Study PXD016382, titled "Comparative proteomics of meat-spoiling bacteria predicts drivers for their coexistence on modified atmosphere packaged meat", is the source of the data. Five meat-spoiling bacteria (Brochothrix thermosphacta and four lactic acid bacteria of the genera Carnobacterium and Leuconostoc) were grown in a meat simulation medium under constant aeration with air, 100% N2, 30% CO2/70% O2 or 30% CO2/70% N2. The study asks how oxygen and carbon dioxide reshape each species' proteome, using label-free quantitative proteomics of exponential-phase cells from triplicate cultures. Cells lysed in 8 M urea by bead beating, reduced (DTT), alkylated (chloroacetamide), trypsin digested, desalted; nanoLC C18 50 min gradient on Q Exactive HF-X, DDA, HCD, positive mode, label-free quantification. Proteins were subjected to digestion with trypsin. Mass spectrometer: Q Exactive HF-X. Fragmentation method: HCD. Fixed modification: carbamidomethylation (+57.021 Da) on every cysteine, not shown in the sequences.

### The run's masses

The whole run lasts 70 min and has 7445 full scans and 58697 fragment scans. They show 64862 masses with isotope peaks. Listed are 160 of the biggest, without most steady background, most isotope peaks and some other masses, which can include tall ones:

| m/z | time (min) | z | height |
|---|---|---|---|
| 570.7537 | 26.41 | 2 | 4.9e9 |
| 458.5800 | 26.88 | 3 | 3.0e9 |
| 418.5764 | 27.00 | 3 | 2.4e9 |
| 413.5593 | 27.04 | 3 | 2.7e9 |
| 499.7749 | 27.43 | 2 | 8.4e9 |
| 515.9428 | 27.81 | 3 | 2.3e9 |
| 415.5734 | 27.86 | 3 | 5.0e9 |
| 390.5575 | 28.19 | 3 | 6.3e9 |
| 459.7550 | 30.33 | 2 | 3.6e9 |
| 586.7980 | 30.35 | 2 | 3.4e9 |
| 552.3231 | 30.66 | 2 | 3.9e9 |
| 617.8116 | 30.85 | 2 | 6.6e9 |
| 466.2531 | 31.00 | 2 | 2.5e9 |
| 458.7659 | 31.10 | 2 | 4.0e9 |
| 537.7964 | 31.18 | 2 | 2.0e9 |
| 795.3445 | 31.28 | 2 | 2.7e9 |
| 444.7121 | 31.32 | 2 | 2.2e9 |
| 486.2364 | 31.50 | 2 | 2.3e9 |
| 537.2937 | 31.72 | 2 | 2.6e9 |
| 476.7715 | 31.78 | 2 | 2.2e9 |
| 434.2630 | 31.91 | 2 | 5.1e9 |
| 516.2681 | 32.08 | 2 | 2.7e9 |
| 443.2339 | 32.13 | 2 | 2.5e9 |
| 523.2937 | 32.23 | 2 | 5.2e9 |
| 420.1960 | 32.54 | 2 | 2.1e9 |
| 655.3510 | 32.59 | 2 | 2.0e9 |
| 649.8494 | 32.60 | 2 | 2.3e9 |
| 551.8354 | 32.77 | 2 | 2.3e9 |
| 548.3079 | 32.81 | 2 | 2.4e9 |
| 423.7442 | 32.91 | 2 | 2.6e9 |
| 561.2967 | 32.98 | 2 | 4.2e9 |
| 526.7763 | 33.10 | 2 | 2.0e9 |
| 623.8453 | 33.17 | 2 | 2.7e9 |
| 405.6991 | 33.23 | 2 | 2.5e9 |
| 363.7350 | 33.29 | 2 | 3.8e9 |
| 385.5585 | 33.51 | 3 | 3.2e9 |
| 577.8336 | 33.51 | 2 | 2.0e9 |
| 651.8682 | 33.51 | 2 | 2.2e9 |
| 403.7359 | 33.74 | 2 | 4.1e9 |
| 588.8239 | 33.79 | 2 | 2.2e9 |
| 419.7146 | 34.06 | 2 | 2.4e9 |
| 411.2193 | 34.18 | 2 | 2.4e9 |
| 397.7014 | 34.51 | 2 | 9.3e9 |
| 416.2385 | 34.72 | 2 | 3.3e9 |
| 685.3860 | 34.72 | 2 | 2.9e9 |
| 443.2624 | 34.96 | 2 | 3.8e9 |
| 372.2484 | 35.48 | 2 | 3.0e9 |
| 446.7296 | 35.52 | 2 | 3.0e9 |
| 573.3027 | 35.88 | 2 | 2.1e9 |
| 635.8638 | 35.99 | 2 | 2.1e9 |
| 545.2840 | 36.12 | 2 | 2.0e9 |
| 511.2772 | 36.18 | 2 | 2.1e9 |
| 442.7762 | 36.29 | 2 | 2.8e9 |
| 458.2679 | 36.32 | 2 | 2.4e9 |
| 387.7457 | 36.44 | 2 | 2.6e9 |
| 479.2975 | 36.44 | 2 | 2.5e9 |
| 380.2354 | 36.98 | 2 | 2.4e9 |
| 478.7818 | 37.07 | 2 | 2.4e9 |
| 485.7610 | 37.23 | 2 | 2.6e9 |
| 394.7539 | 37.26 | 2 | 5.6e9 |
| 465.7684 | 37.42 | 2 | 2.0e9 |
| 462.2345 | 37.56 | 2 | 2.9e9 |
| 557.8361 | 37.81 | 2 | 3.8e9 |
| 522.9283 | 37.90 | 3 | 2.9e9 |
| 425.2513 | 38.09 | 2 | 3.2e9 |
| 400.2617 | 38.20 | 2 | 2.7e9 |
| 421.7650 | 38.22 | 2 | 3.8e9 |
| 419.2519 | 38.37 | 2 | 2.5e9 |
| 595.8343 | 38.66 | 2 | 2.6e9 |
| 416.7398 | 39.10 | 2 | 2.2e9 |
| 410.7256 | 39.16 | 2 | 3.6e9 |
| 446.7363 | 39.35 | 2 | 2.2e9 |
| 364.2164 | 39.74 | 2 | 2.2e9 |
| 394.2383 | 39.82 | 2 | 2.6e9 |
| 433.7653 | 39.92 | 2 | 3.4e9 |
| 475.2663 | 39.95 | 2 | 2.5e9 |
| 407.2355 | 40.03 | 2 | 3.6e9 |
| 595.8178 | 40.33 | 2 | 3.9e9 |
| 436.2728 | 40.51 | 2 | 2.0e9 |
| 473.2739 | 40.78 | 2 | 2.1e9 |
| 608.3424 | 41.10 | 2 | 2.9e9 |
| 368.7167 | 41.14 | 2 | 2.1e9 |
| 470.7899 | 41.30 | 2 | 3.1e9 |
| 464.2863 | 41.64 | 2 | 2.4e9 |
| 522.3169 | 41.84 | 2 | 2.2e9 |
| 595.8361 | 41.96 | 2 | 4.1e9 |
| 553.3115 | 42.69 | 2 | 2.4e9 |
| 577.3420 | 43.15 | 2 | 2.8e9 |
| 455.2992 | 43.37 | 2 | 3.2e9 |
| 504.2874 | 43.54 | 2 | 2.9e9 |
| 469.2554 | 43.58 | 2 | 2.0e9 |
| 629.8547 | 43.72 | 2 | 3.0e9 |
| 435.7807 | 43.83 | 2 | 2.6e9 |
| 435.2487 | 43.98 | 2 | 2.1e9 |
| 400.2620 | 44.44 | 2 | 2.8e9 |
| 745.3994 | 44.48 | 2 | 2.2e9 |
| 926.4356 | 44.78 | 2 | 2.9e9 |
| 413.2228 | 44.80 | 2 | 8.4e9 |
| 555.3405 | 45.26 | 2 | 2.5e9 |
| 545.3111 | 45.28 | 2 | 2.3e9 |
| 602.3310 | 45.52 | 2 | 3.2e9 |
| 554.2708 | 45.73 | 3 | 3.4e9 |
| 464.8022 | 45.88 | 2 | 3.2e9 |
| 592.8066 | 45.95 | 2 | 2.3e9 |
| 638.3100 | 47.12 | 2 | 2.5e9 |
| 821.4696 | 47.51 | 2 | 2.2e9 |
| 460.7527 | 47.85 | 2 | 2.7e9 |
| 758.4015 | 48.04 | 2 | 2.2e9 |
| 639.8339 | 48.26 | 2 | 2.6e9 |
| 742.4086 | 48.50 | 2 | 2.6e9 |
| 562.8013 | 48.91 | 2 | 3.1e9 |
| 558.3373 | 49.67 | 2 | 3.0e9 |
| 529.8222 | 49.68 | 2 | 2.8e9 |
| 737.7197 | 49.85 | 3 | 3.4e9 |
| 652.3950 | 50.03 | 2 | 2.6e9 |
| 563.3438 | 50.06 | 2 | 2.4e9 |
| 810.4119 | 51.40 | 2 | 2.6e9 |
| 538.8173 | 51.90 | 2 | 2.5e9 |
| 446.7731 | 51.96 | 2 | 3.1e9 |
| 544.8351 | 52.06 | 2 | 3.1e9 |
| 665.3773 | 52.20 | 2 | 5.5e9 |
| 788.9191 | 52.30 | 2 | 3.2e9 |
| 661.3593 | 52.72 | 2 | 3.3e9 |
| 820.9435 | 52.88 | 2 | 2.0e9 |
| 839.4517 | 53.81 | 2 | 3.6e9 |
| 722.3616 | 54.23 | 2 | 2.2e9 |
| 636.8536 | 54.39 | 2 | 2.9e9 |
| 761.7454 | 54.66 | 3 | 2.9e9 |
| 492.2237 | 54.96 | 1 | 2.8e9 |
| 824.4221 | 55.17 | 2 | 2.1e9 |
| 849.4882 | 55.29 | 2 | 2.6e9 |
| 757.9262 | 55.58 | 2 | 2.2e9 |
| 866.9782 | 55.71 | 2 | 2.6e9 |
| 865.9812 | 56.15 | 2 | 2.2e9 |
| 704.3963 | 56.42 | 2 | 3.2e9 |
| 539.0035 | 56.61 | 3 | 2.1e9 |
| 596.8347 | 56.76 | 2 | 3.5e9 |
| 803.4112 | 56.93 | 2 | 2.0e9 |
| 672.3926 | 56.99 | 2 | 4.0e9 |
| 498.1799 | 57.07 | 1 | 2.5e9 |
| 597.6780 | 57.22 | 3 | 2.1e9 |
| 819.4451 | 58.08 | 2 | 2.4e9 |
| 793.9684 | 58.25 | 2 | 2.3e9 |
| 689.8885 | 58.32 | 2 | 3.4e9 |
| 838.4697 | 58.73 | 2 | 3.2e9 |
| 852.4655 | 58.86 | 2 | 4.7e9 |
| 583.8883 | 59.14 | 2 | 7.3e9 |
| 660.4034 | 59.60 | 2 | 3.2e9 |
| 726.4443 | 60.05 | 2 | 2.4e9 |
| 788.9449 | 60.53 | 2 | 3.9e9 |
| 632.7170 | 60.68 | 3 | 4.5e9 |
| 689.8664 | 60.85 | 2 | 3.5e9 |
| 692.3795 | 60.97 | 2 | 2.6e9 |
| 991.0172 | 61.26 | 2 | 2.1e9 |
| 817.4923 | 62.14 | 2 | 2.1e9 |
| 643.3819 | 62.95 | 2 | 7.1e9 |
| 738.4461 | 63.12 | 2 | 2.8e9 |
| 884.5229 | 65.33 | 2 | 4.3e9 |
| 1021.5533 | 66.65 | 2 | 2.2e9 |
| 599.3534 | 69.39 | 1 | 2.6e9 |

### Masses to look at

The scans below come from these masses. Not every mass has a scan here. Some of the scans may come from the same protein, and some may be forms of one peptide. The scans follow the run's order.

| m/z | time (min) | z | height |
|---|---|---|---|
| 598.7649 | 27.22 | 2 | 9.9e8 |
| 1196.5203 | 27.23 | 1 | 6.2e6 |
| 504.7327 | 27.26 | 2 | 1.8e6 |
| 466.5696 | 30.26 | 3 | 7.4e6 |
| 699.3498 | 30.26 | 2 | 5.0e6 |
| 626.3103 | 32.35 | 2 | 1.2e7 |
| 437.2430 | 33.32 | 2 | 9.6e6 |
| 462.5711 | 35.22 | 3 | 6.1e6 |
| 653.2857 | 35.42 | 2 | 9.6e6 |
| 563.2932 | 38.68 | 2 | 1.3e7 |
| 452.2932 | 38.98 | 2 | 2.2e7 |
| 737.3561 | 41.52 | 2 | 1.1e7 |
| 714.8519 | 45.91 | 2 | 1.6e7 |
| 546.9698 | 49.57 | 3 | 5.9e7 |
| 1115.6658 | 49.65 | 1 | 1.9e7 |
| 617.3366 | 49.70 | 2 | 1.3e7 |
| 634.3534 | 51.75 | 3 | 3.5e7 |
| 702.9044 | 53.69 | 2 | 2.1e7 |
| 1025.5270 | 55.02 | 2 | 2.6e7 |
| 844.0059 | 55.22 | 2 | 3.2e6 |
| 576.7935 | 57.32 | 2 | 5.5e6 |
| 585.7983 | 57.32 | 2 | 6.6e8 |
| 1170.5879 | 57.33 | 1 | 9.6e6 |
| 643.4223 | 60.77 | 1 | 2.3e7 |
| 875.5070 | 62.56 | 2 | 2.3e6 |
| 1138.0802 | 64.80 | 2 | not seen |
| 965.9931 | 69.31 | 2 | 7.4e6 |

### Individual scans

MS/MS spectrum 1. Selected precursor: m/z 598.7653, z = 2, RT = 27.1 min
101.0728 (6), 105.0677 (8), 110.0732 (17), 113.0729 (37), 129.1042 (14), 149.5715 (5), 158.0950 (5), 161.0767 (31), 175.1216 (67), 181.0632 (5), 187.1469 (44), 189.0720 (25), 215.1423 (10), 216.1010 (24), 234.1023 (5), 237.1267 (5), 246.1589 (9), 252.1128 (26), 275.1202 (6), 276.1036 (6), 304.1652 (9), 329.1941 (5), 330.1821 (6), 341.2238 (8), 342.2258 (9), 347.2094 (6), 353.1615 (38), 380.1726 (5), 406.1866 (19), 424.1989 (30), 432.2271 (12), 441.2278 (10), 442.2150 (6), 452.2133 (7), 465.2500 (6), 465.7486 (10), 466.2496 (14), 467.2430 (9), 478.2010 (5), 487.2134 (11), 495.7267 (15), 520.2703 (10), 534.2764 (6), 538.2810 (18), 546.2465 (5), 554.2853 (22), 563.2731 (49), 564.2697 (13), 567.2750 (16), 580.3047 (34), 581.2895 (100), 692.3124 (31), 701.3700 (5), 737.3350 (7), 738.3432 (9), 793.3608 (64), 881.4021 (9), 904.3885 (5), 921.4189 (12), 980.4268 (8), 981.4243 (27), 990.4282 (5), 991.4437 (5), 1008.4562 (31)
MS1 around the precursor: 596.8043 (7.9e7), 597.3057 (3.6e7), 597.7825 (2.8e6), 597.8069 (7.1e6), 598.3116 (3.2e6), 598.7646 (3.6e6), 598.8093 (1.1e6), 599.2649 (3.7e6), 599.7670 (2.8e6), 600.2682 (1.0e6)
Possible sequences: {"GMSQTEMQER": "almost certain, 99%"}
Protein: Probable DNA-directed RNA polymerase subunit delta (rpoE, A0A1D2LST6)
Identified fragments: [(101.0728, "imm(Q)"), (158.0950, "y1-NH3"), (161.0767, "a2"), (175.1216, "y1"), (189.0720, "b2"), (276.1036, "b3"), (304.1652, "y2"), (432.2271, "y3"), (452.2133, "y7-H2O++"), (495.7267, "y8-H2O++"), (546.2465, "y4-NH3"), (563.2731, "y4"), (692.3124, "y5"), (793.3608, "y6"), (904.3885, "y7-NH3"), (921.4189, "y7"), (1008.4562, "y8")]

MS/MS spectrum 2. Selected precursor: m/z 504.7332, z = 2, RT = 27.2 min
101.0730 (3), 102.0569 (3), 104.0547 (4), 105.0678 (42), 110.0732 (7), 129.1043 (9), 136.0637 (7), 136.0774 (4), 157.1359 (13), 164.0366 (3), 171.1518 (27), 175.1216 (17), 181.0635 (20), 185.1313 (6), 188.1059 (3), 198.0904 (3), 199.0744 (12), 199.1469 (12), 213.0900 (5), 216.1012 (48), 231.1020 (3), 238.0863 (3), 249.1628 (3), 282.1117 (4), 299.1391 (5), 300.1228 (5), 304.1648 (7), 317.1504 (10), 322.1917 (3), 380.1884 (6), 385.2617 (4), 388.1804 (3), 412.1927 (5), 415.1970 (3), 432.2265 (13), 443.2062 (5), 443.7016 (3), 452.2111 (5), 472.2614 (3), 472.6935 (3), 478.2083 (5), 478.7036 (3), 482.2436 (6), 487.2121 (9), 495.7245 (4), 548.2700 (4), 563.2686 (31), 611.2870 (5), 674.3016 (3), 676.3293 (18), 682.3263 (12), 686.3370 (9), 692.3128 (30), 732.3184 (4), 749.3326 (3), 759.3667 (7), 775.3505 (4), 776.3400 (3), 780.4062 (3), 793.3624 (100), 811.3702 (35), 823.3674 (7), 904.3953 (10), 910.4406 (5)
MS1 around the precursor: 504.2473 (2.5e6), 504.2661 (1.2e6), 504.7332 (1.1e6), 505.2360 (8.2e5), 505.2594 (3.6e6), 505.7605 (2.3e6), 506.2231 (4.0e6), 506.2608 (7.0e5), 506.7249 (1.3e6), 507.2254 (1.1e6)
Compared with scan 1, this peptide measures about 188.06 Da lighter. Shared peaks include scan 1's y1, y2, y3, y4, y5 and y6.
Possible sequences: {"SQTEMQER": "almost certain, 99%"}
Protein: Probable DNA-directed RNA polymerase subunit delta (rpoE, A0A1D2LST6)
Identified fragments: [(101.0730, "imm(Q)"), (102.0569, "imm(E)"), (104.0547, "imm(M)"), (175.1216, "y1"), (188.1059, "a2"), (198.0904, "b2-H2O"), (199.0744, "b2-NH3"), (213.0900, "internal-TE-H2O"), (216.1012, "b2"), (231.1020, "internal-TE"), (299.1391, "b3-H2O"), (300.1228, "b3-NH3"), (304.1648, "y2"), (317.1504, "b3"), (388.1804, "y6-H2O++"), (415.1970, "y3-NH3"), (432.2265, "y3"), (452.2111, "y7-H2O++"), (495.7245, "precursor-H2O++"), (563.2686, "y4"), (674.3016, "y5-H2O"), (692.3128, "y5"), (775.3505, "y6-H2O"), (776.3400, "y6-NH3"), (793.3624, "y6"), (904.3953, "y7-NH3")]

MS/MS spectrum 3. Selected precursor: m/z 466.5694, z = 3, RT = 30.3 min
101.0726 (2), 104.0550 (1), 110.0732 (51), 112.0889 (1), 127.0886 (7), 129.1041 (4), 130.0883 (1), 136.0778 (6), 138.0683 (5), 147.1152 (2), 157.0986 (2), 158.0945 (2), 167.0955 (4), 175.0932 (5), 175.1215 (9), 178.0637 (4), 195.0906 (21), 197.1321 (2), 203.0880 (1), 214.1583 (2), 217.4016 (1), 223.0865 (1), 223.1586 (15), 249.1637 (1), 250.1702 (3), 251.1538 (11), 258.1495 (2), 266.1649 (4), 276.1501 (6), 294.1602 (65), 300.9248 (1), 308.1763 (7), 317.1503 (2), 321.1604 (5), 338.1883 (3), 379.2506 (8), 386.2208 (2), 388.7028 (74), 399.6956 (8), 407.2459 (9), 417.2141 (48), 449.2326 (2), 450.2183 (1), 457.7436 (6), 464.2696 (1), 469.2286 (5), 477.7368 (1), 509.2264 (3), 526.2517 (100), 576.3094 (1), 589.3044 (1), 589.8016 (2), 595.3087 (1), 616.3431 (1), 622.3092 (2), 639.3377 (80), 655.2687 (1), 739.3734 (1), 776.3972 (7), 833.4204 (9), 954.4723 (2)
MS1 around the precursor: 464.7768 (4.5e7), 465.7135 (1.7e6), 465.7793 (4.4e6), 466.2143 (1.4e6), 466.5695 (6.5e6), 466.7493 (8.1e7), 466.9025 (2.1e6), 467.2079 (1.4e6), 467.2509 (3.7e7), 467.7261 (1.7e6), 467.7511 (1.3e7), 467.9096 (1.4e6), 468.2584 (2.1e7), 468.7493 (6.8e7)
Possible sequences: {"AMQISQYGKDEK": "highly likely, 90%"}
Protein: NADPH:quinone reductase (CNY62_03590, A0A1D2KBN5)
Identified fragments: [(101.0726, "imm(Q)"), (104.0550, "imm(M)"), (129.1041, "y1-H2O"), (130.0883, "y1-NH3"), (136.0778, "imm(Y)"), (147.1152, "y1"), (175.0932, "a2"), (203.0880, "b2"), (258.1495, "y2-H2O"), (469.2286, "y8-NH3++"), (477.7368, "y8++"), (576.3094, "y5"), (589.3044, "y10-H2O++"), (589.8016, "y10-NH3++"), (739.3734, "y6"), (954.4723, "y8")]
Another precursor seems to contribute: VGHIGMYR, charge 2, m/z 466.75; its peaks: b2 157.0986, y1 175.1215, b3 294.1602, y2 338.1883, b4 407.2459, b5 464.2696, y4 526.2517, b6 595.3087, y5 639.3377, y6 776.3972, y7 833.4204

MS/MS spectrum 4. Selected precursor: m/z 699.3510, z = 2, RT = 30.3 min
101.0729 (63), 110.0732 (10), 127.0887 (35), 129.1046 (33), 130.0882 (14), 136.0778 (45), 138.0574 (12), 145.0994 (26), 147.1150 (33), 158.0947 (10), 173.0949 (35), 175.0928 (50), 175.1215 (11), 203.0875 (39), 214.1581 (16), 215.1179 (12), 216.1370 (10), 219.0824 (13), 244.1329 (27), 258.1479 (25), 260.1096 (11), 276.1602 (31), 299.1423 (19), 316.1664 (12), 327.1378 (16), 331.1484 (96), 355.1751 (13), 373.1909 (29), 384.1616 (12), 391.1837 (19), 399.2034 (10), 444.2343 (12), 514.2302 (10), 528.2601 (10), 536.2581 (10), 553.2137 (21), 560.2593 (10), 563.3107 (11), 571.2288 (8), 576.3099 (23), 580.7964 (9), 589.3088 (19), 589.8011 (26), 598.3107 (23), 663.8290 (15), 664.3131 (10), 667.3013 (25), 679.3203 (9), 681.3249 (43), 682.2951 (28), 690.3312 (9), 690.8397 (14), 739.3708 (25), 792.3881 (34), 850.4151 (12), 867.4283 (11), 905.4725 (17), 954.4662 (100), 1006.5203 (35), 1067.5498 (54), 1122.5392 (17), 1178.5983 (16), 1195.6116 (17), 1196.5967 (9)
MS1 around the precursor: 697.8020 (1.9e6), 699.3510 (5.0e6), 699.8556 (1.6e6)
The same neutral mass as scan 3, in a different charge state and at about the same time. Recurring here: that scan's b2, y1, y5, y6 and y8.
Possible sequences: {"AMQISQYGKDEK": "almost certain, 99%"}
Protein: NADPH:quinone reductase (CNY62_03590, A0A1D2KBN5)
Identified fragments: [(101.0729, "imm(Q)"), (129.1046, "y1-H2O"), (130.0882, "y1-NH3"), (136.0778, "imm(Y)"), (147.1150, "y1"), (175.0928, "a2"), (203.0875, "b2"), (216.1370, "internal-KD-CO"), (244.1329, "internal-KD"), (258.1479, "y2-H2O"), (260.1096, "internal-MQ"), (276.1602, "y2"), (331.1484, "b3"), (391.1837, "y3"), (444.2343, "b4"), (576.3099, "y5"), (589.3088, "y10-H2O++"), (589.8011, "y10-NH3++"), (598.3107, "y10++"), (663.8290, "y11++"), (690.8397, "precursor-NH3++"), (739.3708, "y6"), (850.4151, "y7-NH3"), (867.4283, "y7"), (954.4662, "y8"), (1067.5498, "y9"), (1122.5392, "b10"), (1195.6116, "y10")]

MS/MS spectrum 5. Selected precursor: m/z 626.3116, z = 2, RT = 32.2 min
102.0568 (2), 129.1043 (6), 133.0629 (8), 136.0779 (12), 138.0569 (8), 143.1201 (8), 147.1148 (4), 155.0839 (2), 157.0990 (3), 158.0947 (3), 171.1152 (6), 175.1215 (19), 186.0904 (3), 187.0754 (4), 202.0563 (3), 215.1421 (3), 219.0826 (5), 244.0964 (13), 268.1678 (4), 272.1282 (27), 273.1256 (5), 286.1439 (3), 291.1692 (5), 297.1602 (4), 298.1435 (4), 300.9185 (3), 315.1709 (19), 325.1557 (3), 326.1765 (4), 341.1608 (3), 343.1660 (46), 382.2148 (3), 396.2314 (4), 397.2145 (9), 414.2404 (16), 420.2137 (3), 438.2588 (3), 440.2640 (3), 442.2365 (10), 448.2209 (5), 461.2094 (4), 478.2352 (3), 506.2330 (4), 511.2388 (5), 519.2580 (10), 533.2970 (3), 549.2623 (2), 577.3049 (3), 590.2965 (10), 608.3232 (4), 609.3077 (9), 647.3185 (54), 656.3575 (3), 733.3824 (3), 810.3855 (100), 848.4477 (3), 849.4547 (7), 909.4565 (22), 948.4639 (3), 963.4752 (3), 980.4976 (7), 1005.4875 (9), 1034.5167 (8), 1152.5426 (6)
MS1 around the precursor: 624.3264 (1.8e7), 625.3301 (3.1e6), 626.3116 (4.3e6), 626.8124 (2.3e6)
Possible sequences: {"VGDAVYGAASADR": "almost certain, 99%"}
Protein: NADPH:quinone reductase (CNY62_03590, A0A1D2KBN5)
Identified fragments: [(129.1043, "a2"), (136.0779, "imm(Y)"), (143.1201, "internal-AV-CO"), (157.0990, "b2"), (158.0947, "y1-NH3"), (171.1152, "internal-AV"), (175.1215, "y1"), (187.0754, "internal-DA"), (244.0964, "internal-GDA"), (272.1282, "b3"), (273.1256, "y2-NH3"), (286.1439, "internal-DAV"), (315.1709, "a4"), (325.1557, "b4-H2O"), (343.1660, "b4"), (414.2404, "a5"), (442.2365, "b5"), (448.2209, "y4"), (519.2580, "y5"), (590.2965, "y6"), (647.3185, "y7"), (810.3855, "y8"), (909.4565, "y9"), (963.4752, "y10-NH3"), (980.4976, "y10"), (1152.5426, "y12")]

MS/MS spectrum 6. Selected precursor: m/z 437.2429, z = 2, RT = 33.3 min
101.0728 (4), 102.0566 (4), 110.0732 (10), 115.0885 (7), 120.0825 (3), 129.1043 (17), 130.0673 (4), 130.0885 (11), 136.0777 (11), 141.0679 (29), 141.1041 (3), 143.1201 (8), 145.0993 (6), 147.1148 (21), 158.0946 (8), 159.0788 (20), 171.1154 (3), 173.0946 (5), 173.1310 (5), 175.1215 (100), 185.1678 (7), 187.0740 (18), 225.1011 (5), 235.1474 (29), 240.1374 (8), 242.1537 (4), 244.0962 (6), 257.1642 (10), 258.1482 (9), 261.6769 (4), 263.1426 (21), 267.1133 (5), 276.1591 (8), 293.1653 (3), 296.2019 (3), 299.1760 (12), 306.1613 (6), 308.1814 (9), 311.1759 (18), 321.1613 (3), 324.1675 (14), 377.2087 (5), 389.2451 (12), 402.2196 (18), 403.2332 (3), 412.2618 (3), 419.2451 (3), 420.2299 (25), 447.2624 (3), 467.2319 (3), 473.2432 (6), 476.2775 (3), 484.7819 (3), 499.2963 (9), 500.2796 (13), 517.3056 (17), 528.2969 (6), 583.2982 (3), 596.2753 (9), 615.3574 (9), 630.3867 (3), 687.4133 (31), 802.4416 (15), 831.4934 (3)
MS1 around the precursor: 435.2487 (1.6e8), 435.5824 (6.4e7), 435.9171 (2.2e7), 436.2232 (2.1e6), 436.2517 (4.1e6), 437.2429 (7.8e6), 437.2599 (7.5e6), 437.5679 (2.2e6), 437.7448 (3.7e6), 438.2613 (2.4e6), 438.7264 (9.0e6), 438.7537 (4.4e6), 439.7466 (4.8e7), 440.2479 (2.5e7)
Possible sequences: {"ADGIQLEK": "almost certain, 99%"}
Protein: NADPH:quinone reductase (CNY62_03590, A0A1D2KBN5)
Identified fragments: [(101.0728, "imm(Q)"), (102.0566, "imm(E)"), (129.1043, "y1-H2O"), (130.0885, "y1-NH3"), (147.1148, "y1"), (159.0788, "a2"), (187.0740, "b2"), (244.0962, "b3"), (258.1482, "y2-H2O"), (276.1591, "y2"), (299.1760, "internal-GIQ"), (389.2451, "y3"), (412.2618, "internal-GIQL"), (467.2319, "b5-H2O"), (499.2963, "y4-H2O"), (500.2796, "y4-NH3"), (517.3056, "y4"), (630.3867, "y5"), (687.4133, "y6"), (802.4416, "y7")]

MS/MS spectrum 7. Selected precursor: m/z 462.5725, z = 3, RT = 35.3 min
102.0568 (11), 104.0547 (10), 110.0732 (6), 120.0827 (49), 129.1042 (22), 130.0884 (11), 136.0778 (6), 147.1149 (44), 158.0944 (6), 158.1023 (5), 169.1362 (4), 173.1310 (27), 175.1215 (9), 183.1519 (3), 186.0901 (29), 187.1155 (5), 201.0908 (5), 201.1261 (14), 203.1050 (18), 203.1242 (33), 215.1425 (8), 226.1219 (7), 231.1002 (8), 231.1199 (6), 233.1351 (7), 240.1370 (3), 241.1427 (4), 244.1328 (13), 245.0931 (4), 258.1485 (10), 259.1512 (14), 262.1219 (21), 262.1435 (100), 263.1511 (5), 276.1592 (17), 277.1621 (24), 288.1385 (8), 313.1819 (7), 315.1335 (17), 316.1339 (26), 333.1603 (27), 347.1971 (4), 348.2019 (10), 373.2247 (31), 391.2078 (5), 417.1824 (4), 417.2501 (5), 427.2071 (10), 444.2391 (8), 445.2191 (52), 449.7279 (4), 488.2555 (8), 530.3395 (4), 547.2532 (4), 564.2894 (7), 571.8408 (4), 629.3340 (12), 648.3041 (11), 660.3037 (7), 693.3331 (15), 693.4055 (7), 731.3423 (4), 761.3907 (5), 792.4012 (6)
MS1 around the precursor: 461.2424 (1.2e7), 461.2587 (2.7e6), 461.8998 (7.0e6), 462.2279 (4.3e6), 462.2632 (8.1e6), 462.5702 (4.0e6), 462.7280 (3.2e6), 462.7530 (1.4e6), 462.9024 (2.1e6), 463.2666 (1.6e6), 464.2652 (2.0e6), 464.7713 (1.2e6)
Possible sequences: {"M[Oxidation]ILNHLTDEQR": "highly likely, 90%"}
Protein: Probable DNA-directed RNA polymerase subunit delta (rpoE, A0A1D2LST6)
Identified fragments: [(102.0568, "imm(E)"), (104.0547, "imm(M)"), (110.0732, "imm(H)"), (158.0944, "y1-NH3"), (175.1215, "y1"), (233.1351, "a2"), (449.7279, "y7++"), (488.2555, "b4"), (547.2532, "y4"), (648.3041, "y5"), (761.3907, "y6")]

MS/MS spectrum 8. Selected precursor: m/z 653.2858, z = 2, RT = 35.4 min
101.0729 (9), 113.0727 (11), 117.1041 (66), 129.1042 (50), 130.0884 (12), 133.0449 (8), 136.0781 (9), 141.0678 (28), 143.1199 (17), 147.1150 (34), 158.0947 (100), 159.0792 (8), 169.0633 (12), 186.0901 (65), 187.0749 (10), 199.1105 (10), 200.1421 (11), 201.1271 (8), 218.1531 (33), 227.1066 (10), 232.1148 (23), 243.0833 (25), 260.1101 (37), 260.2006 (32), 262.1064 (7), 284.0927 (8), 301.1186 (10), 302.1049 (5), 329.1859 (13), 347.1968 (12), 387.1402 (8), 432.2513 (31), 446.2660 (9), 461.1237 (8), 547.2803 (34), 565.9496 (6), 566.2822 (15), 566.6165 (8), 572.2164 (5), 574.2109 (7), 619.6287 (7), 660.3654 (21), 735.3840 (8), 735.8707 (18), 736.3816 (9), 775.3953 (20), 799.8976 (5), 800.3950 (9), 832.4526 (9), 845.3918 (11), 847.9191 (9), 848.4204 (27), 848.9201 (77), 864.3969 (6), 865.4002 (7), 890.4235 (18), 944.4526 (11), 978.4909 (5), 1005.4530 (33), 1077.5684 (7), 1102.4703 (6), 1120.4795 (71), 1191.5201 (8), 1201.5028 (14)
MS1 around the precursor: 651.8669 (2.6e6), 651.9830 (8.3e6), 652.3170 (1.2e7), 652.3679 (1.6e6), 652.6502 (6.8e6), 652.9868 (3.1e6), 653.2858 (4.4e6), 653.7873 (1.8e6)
Possible sequences: {"NADDDDIDGDLK": "almost certain, 99%"}
Protein: Probable DNA-directed RNA polymerase subunit delta (rpoE, A0A1D2LST6)
Identified fragments: [(129.1042, "y1-H2O"), (130.0884, "y1-NH3"), (147.1150, "y1"), (158.0947, "a2"), (159.0792, "internal-AD-CO"), (169.0633, "b2-NH3"), (186.0901, "b2"), (187.0749, "internal-AD"), (260.2006, "y2"), (284.0927, "b3-NH3"), (301.1186, "b3"), (302.1049, "internal-ADD"), (432.2513, "y4"), (461.1237, "internal-DDDD"), (547.2803, "y5"), (660.3654, "y6"), (775.3953, "y7"), (890.4235, "y8"), (1005.4530, "y9"), (1102.4703, "y10-H2O"), (1120.4795, "y10"), (1191.5201, "y11")]

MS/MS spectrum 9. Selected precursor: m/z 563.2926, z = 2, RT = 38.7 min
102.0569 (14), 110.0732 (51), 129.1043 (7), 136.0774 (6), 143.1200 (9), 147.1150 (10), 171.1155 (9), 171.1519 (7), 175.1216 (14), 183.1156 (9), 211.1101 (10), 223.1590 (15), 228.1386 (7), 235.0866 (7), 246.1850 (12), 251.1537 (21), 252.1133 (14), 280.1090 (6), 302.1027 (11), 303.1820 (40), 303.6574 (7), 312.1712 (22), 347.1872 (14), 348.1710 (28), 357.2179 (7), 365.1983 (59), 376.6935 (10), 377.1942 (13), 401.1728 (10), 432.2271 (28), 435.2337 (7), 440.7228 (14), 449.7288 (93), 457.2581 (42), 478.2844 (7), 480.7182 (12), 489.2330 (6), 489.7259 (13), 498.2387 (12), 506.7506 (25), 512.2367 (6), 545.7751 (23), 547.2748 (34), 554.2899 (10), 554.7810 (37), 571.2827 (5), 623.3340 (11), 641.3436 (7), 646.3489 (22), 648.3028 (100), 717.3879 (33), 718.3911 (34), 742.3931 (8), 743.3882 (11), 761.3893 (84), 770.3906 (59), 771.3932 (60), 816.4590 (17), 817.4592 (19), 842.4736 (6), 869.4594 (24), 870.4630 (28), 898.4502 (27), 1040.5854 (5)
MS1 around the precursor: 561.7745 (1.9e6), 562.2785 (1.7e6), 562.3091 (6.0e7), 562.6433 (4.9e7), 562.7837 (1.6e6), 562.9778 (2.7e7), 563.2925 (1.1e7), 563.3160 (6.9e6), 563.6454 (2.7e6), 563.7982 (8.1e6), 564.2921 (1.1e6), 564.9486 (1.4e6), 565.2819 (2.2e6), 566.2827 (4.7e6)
Against scan 7, this peptide measures about 260.13 Da lighter. Recurring here: scan 7's y1, y5, y6 and y7++.
Possible sequences: {"LNHLTDEQR": "almost certain, 99%"}
Protein: Probable DNA-directed RNA polymerase subunit delta (rpoE, A0A1D2LST6)
Identified fragments: [(102.0569, "imm(E)"), (110.0732, "imm(H)"), (175.1216, "y1"), (211.1101, "b2-NH3"), (223.1590, "internal-HL-CO"), (228.1386, "b2"), (251.1537, "internal-HL"), (252.1133, "internal-NH"), (303.1820, "y2"), (347.1872, "b3-H2O"), (348.1710, "b3-NH3"), (365.1983, "b3"), (432.2271, "y3"), (440.7228, "y7-H2O++"), (449.7288, "y7++"), (478.2844, "b4"), (498.2387, "y8-NH3++"), (506.7506, "y8++"), (554.2899, "precursor-H2O++"), (554.7810, "precursor-NH3++"), (648.3028, "y5"), (761.3893, "y6"), (898.4502, "y7")]

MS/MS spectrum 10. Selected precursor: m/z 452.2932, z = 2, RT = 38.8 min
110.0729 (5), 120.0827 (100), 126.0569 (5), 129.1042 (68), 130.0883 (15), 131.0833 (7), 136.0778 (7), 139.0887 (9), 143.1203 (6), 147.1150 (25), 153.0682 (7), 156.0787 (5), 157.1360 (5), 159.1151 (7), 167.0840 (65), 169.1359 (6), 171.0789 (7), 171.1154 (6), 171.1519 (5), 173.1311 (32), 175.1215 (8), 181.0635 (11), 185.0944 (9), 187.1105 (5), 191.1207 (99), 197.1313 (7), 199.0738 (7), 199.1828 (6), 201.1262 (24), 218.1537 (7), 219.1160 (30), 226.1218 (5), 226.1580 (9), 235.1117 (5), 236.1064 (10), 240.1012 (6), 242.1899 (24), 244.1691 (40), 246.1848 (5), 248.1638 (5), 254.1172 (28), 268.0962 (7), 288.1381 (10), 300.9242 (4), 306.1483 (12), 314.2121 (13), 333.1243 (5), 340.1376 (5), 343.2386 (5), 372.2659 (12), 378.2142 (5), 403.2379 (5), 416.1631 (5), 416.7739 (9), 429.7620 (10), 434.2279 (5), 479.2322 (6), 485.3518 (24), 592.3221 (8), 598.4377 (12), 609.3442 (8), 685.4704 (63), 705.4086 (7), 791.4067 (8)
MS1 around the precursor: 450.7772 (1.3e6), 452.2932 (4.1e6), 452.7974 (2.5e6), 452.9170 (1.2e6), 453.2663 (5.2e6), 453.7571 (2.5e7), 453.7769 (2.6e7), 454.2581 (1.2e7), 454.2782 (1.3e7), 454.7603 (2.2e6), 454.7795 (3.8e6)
Possible sequences: {"AFSILKPK": "almost certain, 99%"}
Protein: NADPH:quinone reductase (CNY62_03590, A0A1D2KBN5)
Identified fragments: [(120.0827, "imm(F)"), (129.1042, "y1-H2O"), (130.0883, "y1-NH3"), (147.1150, "y1"), (173.1311, "internal-SI-CO"), (191.1207, "a2"), (201.1262, "internal-SI"), (219.1160, "b2"), (226.1580, "y2-H2O"), (235.1117, "internal-FS"), (242.1899, "internal-LK"), (244.1691, "y2"), (288.1381, "b3-H2O"), (306.1483, "b3"), (314.2121, "internal-SIL"), (343.2386, "y6++"), (372.2659, "y3"), (416.7739, "y7++"), (485.3518, "y4"), (598.4377, "y5"), (685.4704, "y6")]

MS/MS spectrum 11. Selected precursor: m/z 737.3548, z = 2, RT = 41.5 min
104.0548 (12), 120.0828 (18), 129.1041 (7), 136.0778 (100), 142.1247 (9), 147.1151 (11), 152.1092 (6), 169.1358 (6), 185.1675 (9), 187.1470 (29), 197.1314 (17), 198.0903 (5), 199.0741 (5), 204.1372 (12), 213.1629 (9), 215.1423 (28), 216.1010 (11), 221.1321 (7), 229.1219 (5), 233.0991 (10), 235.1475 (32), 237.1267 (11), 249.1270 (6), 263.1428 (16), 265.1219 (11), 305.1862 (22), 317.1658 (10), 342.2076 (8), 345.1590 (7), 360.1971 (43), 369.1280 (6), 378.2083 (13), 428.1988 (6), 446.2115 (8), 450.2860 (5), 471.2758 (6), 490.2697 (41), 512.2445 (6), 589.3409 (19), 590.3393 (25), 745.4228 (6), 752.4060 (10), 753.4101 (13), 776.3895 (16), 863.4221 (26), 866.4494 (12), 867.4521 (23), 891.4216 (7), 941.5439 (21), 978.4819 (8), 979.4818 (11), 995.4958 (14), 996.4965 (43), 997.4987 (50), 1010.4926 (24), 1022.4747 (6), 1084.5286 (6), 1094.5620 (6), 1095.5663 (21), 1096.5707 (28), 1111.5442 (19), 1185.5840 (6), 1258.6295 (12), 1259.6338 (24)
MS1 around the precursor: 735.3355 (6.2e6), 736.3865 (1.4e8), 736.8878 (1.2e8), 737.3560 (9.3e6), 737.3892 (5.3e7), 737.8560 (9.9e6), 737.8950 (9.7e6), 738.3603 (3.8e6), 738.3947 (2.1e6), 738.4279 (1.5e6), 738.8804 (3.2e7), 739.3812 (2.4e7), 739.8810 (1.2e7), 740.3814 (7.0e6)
Possible sequences: {"GGTFTFSGESEQVK": "highly likely, 90%"}
Protein: PhoH-like protein (CNY62_09665, A0A1D2LDX6)
Identified fragments: [(120.0828, "imm(F)"), (129.1041, "y1-H2O"), (147.1151, "y1"), (198.0903, "b3-H2O"), (216.1010, "b3"), (345.1590, "b4-H2O"), (446.2115, "b5-H2O"), (776.3895, "y7"), (863.4221, "y8"), (1010.4926, "y9"), (1111.5442, "y10")]
Another precursor seems to contribute: LTYVENYVGQTGK, charge 2, m/z 736.39; its peaks: y2 204.1372, b2 215.1423, y3 305.1862, b3 378.2083, y5 490.2697, y6 589.3409, y7 752.4060, y8 866.4494, y9 995.4958, y10 1094.5620

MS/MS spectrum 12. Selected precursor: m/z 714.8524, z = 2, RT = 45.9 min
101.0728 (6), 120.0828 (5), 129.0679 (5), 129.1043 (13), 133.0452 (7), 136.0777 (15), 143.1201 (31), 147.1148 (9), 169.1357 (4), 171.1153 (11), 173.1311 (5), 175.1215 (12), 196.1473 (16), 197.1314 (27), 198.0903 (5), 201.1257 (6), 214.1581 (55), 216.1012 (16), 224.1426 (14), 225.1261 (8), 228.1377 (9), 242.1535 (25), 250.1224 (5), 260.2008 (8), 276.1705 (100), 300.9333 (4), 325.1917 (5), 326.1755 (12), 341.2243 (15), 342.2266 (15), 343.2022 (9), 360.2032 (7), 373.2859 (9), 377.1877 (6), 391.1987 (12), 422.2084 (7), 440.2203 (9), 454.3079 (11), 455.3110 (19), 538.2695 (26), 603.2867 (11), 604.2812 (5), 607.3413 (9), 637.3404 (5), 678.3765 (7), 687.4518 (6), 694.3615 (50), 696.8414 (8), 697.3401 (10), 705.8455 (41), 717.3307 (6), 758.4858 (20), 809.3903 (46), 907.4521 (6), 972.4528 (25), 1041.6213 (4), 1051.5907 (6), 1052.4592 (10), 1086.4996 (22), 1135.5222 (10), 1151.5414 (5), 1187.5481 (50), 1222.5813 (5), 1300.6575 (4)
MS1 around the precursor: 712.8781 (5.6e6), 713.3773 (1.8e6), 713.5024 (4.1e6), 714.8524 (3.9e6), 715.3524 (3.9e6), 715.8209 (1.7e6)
Possible sequences: {"QLTNYDGVFDTR": "almost certain, 99%"}
Protein: NADPH:quinone reductase (CNY62_03590, A0A1D2KBN5)
Identified fragments: [(101.0728, "a1"), (120.0828, "imm(F)"), (136.0777, "imm(Y)"), (175.1215, "y1"), (198.0903, "internal-TN-H2O"), (214.1581, "a2"), (216.1012, "internal-TN"), (224.1426, "b2-H2O"), (225.1261, "b2-NH3"), (242.1535, "b2"), (276.1705, "y2"), (325.1917, "b3-H2O"), (326.1755, "b3-NH3"), (343.2022, "b3"), (391.1987, "y3"), (440.2203, "b4-NH3"), (538.2695, "y4"), (603.2867, "b5-NH3"), (637.3404, "y5"), (694.3615, "y6"), (705.8455, "precursor-H2O++"), (717.3307, "b6-H2O"), (809.3903, "y7"), (972.4528, "y8"), (1086.4996, "y9"), (1135.5222, "b10-H2O"), (1187.5481, "y10")]

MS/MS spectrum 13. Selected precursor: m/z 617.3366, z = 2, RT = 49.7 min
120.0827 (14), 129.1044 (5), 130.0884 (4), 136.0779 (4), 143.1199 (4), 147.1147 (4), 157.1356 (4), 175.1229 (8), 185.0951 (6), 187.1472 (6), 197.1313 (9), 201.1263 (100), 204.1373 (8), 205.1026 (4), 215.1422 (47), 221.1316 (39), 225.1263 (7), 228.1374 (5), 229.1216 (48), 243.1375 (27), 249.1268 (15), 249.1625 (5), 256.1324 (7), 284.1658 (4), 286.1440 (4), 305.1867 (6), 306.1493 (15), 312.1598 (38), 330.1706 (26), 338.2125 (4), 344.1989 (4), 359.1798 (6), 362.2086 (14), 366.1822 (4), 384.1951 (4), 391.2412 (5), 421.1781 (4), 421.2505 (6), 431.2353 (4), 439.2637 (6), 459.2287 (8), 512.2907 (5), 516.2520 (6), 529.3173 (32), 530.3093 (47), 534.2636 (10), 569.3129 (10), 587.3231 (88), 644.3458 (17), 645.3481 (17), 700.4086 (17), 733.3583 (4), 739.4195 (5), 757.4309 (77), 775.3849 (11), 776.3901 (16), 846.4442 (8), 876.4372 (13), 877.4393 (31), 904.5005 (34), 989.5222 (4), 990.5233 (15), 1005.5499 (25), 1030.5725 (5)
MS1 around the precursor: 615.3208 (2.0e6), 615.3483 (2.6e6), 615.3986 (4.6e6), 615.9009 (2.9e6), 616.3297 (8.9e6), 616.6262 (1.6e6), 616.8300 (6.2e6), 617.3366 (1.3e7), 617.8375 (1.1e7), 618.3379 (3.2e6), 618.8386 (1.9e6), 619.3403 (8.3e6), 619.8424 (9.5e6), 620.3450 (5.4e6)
Possible sequences: {"DITFGIGPAGTGK": "almost certain, 99%"}
Protein: PhoH-like protein (CNY62_09665, A0A1D2LDX6)
Identified fragments: [(120.0827, "imm(F)"), (129.1044, "y1-H2O"), (130.0884, "y1-NH3"), (147.1147, "y1"), (187.1472, "internal-IT-CO"), (197.1313, "internal-IT-H2O"), (201.1263, "a2"), (204.1373, "y2"), (215.1422, "internal-IT"), (221.1316, "internal-TF-CO"), (228.1374, "internal-GIG"), (229.1216, "b2"), (249.1268, "internal-TF"), (305.1867, "y3"), (306.1493, "internal-TFG"), (312.1598, "b3-H2O"), (330.1706, "b3"), (344.1989, "y4-H2O"), (362.2086, "y4"), (384.1951, "internal-PAGTG"), (459.2287, "b4-H2O"), (512.2907, "y6-H2O"), (516.2520, "b5-H2O"), (534.2636, "b5"), (569.3129, "y7-H2O"), (587.3231, "y7"), (700.4086, "y8"), (739.4195, "y9-H2O"), (757.4309, "y9"), (904.5005, "y10"), (1005.5499, "y11")]

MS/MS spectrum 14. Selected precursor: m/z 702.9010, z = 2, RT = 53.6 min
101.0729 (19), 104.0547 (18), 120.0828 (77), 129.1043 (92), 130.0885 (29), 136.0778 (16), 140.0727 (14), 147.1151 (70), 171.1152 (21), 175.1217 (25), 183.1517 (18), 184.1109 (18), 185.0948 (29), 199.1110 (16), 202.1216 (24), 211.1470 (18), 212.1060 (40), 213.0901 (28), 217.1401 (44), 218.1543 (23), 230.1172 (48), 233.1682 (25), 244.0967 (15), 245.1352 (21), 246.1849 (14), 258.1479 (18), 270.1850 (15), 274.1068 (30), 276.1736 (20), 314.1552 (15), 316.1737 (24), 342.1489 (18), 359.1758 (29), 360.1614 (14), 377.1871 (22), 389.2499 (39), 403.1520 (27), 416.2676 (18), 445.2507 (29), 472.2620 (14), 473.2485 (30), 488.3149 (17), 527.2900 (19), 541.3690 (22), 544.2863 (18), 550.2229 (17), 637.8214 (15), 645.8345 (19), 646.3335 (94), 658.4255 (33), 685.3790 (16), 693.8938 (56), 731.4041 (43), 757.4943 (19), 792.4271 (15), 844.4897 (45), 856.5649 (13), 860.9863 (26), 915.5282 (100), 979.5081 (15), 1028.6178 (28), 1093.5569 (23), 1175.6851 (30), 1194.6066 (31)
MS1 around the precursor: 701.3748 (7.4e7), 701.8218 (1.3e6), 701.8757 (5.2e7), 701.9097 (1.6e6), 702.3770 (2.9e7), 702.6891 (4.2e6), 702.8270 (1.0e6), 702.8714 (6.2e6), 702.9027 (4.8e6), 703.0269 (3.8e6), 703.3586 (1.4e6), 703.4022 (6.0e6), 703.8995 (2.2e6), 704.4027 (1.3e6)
Possible sequences: {"QTFIAINEVIEK": "almost certain, 99%"}
Protein: PhoH-like protein (CNY62_09665, A0A1D2LDX6)
Identified fragments: [(101.0729, "a1"), (120.0828, "imm(F)"), (129.1043, "y1-H2O"), (130.0885, "y1-NH3"), (147.1151, "y1"), (202.1216, "a2"), (212.1060, "b2-H2O"), (213.0901, "b2-NH3"), (230.1172, "b2"), (244.0967, "internal-NE"), (258.1479, "y2-H2O"), (359.1758, "b3-H2O"), (360.1614, "b3-NH3"), (377.1871, "b3"), (472.2620, "b4-H2O"), (473.2485, "b4-NH3"), (488.3149, "y4"), (544.2863, "b5-NH3"), (693.8938, "precursor-H2O++"), (731.4041, "y6"), (844.4897, "y7"), (915.5282, "y8"), (1028.6178, "y9"), (1175.6851, "y10")]

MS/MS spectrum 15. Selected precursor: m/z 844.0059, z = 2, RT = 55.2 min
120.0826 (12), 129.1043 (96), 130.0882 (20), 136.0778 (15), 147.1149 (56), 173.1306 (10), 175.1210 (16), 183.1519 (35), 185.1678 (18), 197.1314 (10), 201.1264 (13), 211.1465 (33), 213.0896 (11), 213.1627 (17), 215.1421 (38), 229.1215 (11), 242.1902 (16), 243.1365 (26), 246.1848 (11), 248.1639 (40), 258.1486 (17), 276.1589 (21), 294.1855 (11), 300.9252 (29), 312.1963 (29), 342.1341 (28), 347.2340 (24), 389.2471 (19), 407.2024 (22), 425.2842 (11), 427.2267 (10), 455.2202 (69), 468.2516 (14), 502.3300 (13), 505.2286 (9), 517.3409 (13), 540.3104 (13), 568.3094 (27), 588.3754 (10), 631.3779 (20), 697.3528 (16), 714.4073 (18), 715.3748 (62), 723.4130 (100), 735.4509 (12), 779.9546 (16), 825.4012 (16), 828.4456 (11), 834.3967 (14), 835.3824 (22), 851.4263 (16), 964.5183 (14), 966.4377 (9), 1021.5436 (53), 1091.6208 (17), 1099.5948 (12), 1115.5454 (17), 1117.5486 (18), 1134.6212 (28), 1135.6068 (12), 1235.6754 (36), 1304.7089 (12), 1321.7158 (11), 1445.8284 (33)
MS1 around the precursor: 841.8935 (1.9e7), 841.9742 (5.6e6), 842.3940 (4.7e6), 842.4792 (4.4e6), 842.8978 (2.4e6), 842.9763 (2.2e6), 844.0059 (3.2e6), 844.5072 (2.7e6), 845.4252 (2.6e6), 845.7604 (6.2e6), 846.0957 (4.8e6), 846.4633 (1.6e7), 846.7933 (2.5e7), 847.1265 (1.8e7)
Possible sequences: {"KLPLTLGNDFAGIVTK": "almost certain, 99%"}
Protein: NADPH:quinone reductase (CNY62_03590, A0A1D2KBN5)
Identified fragments: [(120.0826, "imm(F)"), (129.1043, "y1-H2O"), (130.0882, "y1-NH3"), (147.1149, "y1"), (242.1902, "b2"), (248.1639, "y2"), (294.1855, "internal-PLT-H2O"), (312.1963, "internal-PLT"), (347.2340, "y3"), (425.2842, "internal-LPLT"), (517.3409, "y5"), (588.3754, "y6"), (714.4073, "y14-H2O++"), (723.4130, "y14++"), (735.4509, "y7"), (779.9546, "y15++"), (964.5183, "y9"), (1021.5436, "y10"), (1134.6212, "y11"), (1235.6754, "y12"), (1445.8284, "y14")]

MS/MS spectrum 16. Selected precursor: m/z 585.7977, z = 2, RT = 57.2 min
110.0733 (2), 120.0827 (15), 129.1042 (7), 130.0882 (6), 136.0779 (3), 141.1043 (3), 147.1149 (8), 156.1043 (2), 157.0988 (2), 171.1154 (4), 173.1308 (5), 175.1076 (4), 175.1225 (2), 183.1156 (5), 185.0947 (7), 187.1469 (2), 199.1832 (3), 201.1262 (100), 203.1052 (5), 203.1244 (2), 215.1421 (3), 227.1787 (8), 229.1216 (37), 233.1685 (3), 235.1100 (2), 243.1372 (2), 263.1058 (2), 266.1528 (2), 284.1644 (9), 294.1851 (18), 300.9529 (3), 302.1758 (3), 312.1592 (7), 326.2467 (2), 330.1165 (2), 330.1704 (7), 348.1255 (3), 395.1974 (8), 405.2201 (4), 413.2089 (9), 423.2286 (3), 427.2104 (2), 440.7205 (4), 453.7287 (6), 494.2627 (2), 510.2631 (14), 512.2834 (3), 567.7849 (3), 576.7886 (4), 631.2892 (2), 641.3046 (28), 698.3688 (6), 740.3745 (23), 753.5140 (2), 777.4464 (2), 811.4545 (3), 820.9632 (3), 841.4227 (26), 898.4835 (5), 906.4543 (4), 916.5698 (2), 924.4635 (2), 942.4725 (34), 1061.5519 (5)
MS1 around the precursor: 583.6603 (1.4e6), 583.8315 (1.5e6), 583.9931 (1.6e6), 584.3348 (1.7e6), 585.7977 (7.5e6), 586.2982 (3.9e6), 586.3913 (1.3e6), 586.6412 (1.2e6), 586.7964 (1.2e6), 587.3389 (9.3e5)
Possible sequences: {"DLTTVMSEFK": "almost certain, 99%"}
Protein: Probable DNA-directed RNA polymerase subunit delta (rpoE, A0A1D2LST6)
Identified fragments: [(120.0827, "imm(F)"), (129.1042, "y1-H2O"), (130.0882, "y1-NH3"), (147.1149, "y1"), (185.0947, "internal-TT-H2O"), (187.1469, "internal-LT-CO"), (201.1262, "a2"), (203.1052, "internal-TT"), (215.1421, "internal-LT"), (229.1216, "b2"), (294.1851, "y2"), (302.1758, "a3"), (312.1592, "b3-H2O"), (330.1165, "internal-MSE-H2O"), (330.1704, "b3"), (348.1255, "internal-MSE"), (405.2201, "y3-H2O"), (413.2089, "b4-H2O"), (423.2286, "y3"), (510.2631, "y4"), (512.2834, "b5-H2O"), (576.7886, "precursor-H2O++"), (641.3046, "y5"), (740.3745, "y6"), (841.4227, "y7"), (924.4635, "y8-H2O"), (942.4725, "y8")]

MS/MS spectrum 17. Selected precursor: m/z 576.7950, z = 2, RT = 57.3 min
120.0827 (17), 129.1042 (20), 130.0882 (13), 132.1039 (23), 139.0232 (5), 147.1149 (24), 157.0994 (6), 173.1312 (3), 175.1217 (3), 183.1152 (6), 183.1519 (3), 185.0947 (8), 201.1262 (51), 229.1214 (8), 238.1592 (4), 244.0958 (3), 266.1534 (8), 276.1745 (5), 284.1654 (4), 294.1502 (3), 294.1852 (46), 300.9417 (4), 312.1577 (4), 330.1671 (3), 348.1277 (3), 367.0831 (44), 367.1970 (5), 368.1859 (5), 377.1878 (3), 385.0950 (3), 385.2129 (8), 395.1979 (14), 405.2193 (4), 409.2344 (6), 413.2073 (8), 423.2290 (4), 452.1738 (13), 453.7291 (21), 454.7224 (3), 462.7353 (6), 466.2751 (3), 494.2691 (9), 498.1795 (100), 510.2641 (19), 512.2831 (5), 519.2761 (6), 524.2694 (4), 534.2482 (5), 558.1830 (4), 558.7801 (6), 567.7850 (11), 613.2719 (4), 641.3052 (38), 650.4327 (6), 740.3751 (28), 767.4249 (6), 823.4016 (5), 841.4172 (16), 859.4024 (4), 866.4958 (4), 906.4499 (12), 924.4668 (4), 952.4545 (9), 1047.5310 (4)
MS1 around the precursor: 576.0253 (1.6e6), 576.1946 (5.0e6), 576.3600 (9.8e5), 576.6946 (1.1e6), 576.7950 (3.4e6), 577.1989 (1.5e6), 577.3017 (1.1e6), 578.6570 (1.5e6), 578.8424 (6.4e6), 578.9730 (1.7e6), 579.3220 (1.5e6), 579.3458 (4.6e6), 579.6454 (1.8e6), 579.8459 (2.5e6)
Compared with scan 16, the neutral mass is about 18.01 Da lighter. Shared peaks include that scan's b2, y1, y2, y3, y4, y5, y6 and y7. Moved by the same mass: that scan's b3 to 312.1577, y8 to 924.4668.
Possible sequences: {"DLT[Dehydrated]TVMSEFK": "highly likely, 85%", "DLTT[Dehydrated]VMSEFK": "less likely, 5%"}
Protein: Probable DNA-directed RNA polymerase subunit delta (rpoE, A0A1D2LST6)
Identified fragments (best match): [(120.0827, "imm(F)"), (129.1042, "y1-H2O"), (130.0882, "y1-NH3"), (147.1149, "y1"), (157.0994, "internal-T[Dehydrated]T-CO"), (185.0947, "internal-T[Dehydrated]T"), (201.1262, "a2"), (229.1214, "b2"), (276.1745, "y2-H2O"), (284.1654, "a3"), (294.1502, "b3-H2O"), (294.1852, "y2"), (312.1577, "b3"), (348.1277, "internal-MSE"), (385.2129, "a4"), (395.1979, "b4-H2O"), (405.2193, "y3-H2O"), (413.2073, "b4"), (423.2290, "y3"), (453.7291, "y8-H2O++"), (462.7353, "y8++"), (494.2691, "b5-H2O"), (510.2641, "y4"), (512.2831, "b5"), (519.2761, "y9++"), (567.7850, "precursor-H2O++"), (641.3052, "y5"), (740.3751, "y6"), (841.4172, "y7"), (859.4024, "b8"), (906.4499, "y8-H2O"), (924.4668, "y8")]

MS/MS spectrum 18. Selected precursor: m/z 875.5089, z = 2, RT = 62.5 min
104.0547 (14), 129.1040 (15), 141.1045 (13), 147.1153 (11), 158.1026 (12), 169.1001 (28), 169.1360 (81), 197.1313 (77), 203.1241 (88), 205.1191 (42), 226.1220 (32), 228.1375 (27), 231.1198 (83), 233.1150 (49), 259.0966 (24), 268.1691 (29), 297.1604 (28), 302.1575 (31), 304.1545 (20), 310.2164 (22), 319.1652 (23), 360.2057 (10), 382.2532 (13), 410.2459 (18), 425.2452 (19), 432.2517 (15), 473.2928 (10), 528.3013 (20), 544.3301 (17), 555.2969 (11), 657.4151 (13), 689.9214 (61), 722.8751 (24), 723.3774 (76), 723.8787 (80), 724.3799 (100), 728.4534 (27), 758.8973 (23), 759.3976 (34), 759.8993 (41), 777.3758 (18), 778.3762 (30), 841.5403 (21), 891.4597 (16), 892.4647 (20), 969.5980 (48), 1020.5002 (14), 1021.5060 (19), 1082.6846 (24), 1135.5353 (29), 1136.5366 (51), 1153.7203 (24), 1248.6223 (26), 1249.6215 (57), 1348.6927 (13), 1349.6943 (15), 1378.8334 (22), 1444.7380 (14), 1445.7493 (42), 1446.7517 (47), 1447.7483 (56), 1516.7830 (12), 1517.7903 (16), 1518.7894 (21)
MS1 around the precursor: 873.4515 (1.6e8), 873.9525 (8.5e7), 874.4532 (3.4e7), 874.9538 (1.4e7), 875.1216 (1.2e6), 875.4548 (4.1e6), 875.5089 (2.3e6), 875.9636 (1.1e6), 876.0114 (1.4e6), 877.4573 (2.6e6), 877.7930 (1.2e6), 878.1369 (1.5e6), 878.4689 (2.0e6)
Possible sequences: {"EELPQAIQLALAINAR": "almost certain, 99%"}
Protein: NADPH:quinone reductase (CNY62_03590, A0A1D2KBN5)
Identified fragments: [(259.0966, "b2"), (360.2057, "y3"), (473.2928, "y4"), (544.3301, "y5"), (657.4151, "y6"), (689.9214, "y13++"), (728.4534, "y7"), (841.5403, "y8"), (892.4647, "b8-NH3"), (969.5980, "y9"), (1082.6846, "y10"), (1153.7203, "y11"), (1378.8334, "y13")]

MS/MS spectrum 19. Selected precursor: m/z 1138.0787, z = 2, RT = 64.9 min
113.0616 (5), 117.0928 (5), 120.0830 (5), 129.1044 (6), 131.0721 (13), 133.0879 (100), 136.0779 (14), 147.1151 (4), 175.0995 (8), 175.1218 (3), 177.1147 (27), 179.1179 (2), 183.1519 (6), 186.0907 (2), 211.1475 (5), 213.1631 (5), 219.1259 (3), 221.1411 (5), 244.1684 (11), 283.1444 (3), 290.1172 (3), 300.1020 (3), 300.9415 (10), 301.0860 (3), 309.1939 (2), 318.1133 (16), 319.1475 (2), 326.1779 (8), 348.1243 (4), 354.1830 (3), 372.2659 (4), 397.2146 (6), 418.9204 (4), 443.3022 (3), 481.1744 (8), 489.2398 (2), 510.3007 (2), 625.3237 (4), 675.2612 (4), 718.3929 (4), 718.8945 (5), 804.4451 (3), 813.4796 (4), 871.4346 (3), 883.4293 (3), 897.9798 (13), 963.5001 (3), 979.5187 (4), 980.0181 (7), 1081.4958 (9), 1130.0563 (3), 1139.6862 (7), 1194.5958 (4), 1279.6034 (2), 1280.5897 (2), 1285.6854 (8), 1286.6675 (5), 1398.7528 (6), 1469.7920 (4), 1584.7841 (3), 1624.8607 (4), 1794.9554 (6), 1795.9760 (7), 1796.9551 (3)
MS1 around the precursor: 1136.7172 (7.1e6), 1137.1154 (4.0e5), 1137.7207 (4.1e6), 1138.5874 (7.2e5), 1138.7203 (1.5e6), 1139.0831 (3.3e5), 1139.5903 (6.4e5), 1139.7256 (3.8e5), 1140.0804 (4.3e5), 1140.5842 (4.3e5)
Possible sequences: {"DW[Oxidation]YPLDAIDEEVQELAKPK": "more likely than not, 75%"}
Protein: Probable DNA-directed RNA polymerase subunit delta (rpoE, A0A1D2LST6), if the peptide is right
Identified fragments: [(129.1044, "y1-H2O"), (136.0779, "imm(Y)"), (147.1151, "y1"), (244.1684, "y2"), (290.1172, "a2"), (300.1020, "b2-H2O"), (318.1133, "b2"), (372.2659, "y3"), (443.3022, "y4"), (481.1744, "b3"), (489.2398, "internal-YPLD"), (625.3237, "internal-PLDAID"), (813.4796, "y7"), (897.9798, "y16++"), (979.5187, "y17++"), (980.0181, "y17++ 13C"), (1285.6854, "y11"), (1398.7528, "y12"), (1469.7920, "y13"), (1584.7841, "y14"), (1794.9554, "y16")]

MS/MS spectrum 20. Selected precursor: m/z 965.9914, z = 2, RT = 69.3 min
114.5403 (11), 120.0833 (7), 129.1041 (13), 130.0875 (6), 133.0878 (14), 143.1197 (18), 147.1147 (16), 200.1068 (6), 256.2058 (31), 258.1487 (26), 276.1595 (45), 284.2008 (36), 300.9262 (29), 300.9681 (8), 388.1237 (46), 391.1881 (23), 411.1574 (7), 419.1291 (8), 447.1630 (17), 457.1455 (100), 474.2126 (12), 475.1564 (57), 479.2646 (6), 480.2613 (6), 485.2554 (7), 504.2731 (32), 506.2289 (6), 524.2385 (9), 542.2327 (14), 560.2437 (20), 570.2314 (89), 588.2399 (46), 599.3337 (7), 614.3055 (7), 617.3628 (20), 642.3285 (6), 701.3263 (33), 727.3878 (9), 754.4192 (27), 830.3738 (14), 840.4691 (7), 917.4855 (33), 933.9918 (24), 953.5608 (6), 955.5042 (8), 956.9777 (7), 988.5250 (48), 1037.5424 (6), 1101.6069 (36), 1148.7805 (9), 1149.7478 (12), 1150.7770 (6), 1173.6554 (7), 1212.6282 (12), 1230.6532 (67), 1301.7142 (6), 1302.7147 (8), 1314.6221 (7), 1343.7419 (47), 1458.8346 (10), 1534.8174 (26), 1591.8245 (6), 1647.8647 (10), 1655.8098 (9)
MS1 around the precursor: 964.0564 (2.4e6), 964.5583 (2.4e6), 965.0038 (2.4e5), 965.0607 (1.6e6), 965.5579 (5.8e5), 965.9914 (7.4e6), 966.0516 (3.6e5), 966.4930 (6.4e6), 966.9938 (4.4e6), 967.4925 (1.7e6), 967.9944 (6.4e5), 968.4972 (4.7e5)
Possible sequences: {"[Gln->pyro-Glu]-QEM[Oxidation]SLIELAYHILDEK": "almost certain, 99%"}
Protein: Probable DNA-directed RNA polymerase subunit delta (rpoE, A0A1D2LST6)
Identified fragments: [(129.1041, "y1-H2O"), (130.0875, "y1-NH3"), (147.1147, "y1"), (258.1487, "y2-H2O"), (276.1595, "y2"), (388.1237, "b3"), (391.1881, "y3"), (411.1574, "b4-CH4SO"), (447.1630, "a4"), (457.1455, "b4-H2O"), (475.1564, "b4"), (479.2646, "internal-HILD"), (485.2554, "internal-LAYH"), (504.2731, "y4"), (524.2385, "b5-CH4SO"), (560.2437, "a5"), (570.2314, "b5-H2O"), (588.2399, "b5"), (617.3628, "y5"), (701.3263, "b6"), (754.4192, "y6"), (830.3738, "b7"), (917.4855, "y7"), (933.9918, "precursor-CH4SO++"), (956.9777, "precursor-H2O++"), (988.5250, "y8"), (1101.6069, "y9"), (1230.6532, "y10"), (1314.6221, "b11"), (1343.7419, "y11"), (1591.8245, "b14-CH4SO"), (1655.8098, "b14")]

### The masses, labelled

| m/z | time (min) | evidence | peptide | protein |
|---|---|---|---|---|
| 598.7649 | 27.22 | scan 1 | GMSQTEMQER | rpoE |
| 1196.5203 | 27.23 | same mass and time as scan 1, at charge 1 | GMSQTEMQER | rpoE |
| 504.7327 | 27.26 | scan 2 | SQTEMQER | rpoE |
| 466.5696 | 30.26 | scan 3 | AMQISQYGKDEK | NADPH:quinone reductase (A0A1D2KBN5) |
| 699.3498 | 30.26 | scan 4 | AMQISQYGKDEK | NADPH:quinone reductase (A0A1D2KBN5) |
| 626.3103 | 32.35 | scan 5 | VGDAVYGAASADR | NADPH:quinone reductase (A0A1D2KBN5) |
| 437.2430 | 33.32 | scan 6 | ADGIQLEK | NADPH:quinone reductase (A0A1D2KBN5) |
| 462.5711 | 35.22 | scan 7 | M[Oxidation]ILNHLTDEQR | rpoE |
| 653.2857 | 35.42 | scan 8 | NADDDDIDGDLK | rpoE |
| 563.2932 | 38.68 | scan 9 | LNHLTDEQR | rpoE |
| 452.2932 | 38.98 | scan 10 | AFSILKPK | NADPH:quinone reductase (A0A1D2KBN5) |
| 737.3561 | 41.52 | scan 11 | GGTFTFSGESEQVK | PhoH-like protein (A0A1D2LDX6) |
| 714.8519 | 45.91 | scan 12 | QLTNYDGVFDTR | NADPH:quinone reductase (A0A1D2KBN5) |
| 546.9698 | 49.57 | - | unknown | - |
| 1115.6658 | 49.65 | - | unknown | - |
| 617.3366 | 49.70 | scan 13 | DITFGIGPAGTGK | PhoH-like protein (A0A1D2LDX6) |
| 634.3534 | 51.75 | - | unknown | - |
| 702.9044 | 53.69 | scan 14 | QTFIAINEVIEK | PhoH-like protein (A0A1D2LDX6) |
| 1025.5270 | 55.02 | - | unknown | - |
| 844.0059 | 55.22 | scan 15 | KLPLTLGNDFAGIVTK | NADPH:quinone reductase (A0A1D2KBN5) |
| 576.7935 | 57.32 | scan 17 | DLT[Dehydrated]TVMSEFK (site uncertain) | rpoE |
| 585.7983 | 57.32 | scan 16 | DLTTVMSEFK | rpoE |
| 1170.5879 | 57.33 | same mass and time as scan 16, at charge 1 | DLTTVMSEFK | rpoE |
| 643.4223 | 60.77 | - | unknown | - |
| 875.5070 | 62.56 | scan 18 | EELPQAIQLALAINAR | NADPH:quinone reductase (A0A1D2KBN5) |
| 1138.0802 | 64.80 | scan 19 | DW[Oxidation]YPLDAIDEEVQELAKPK (uncertain) | rpoE, if the peptide is right |
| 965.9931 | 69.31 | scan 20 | [Gln->pyro-Glu]-QEM[Oxidation]SLIELAYHILDEK | rpoE |

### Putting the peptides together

- Scans 1, 2, 7, 8, 9, 16, 17 and 20: 7 peptides of Probable DNA-directed RNA polymerase subunit delta (rpoE, A0A1D2LST6). These scans cover residues 1-27, 35-54 and 137-148 of its 168 residues. Scan 19 may belong here too.
- Scans 3, 4, 5, 6, 10, 12, 15 and 18: 7 peptides of NADPH:quinone reductase (CNY62_03590, A0A1D2KBN5). These scans cover residues 3-14, 58-73, 83-95, 203-214, 222-229, 247-262 and 282-289 of its 337 residues.
- Scans 11, 13 and 14: 3 peptides of PhoH-like protein (CNY62_09665, A0A1D2LDX6). These scans cover residues 46-59, 63-74 and 133-145 of its 336 residues.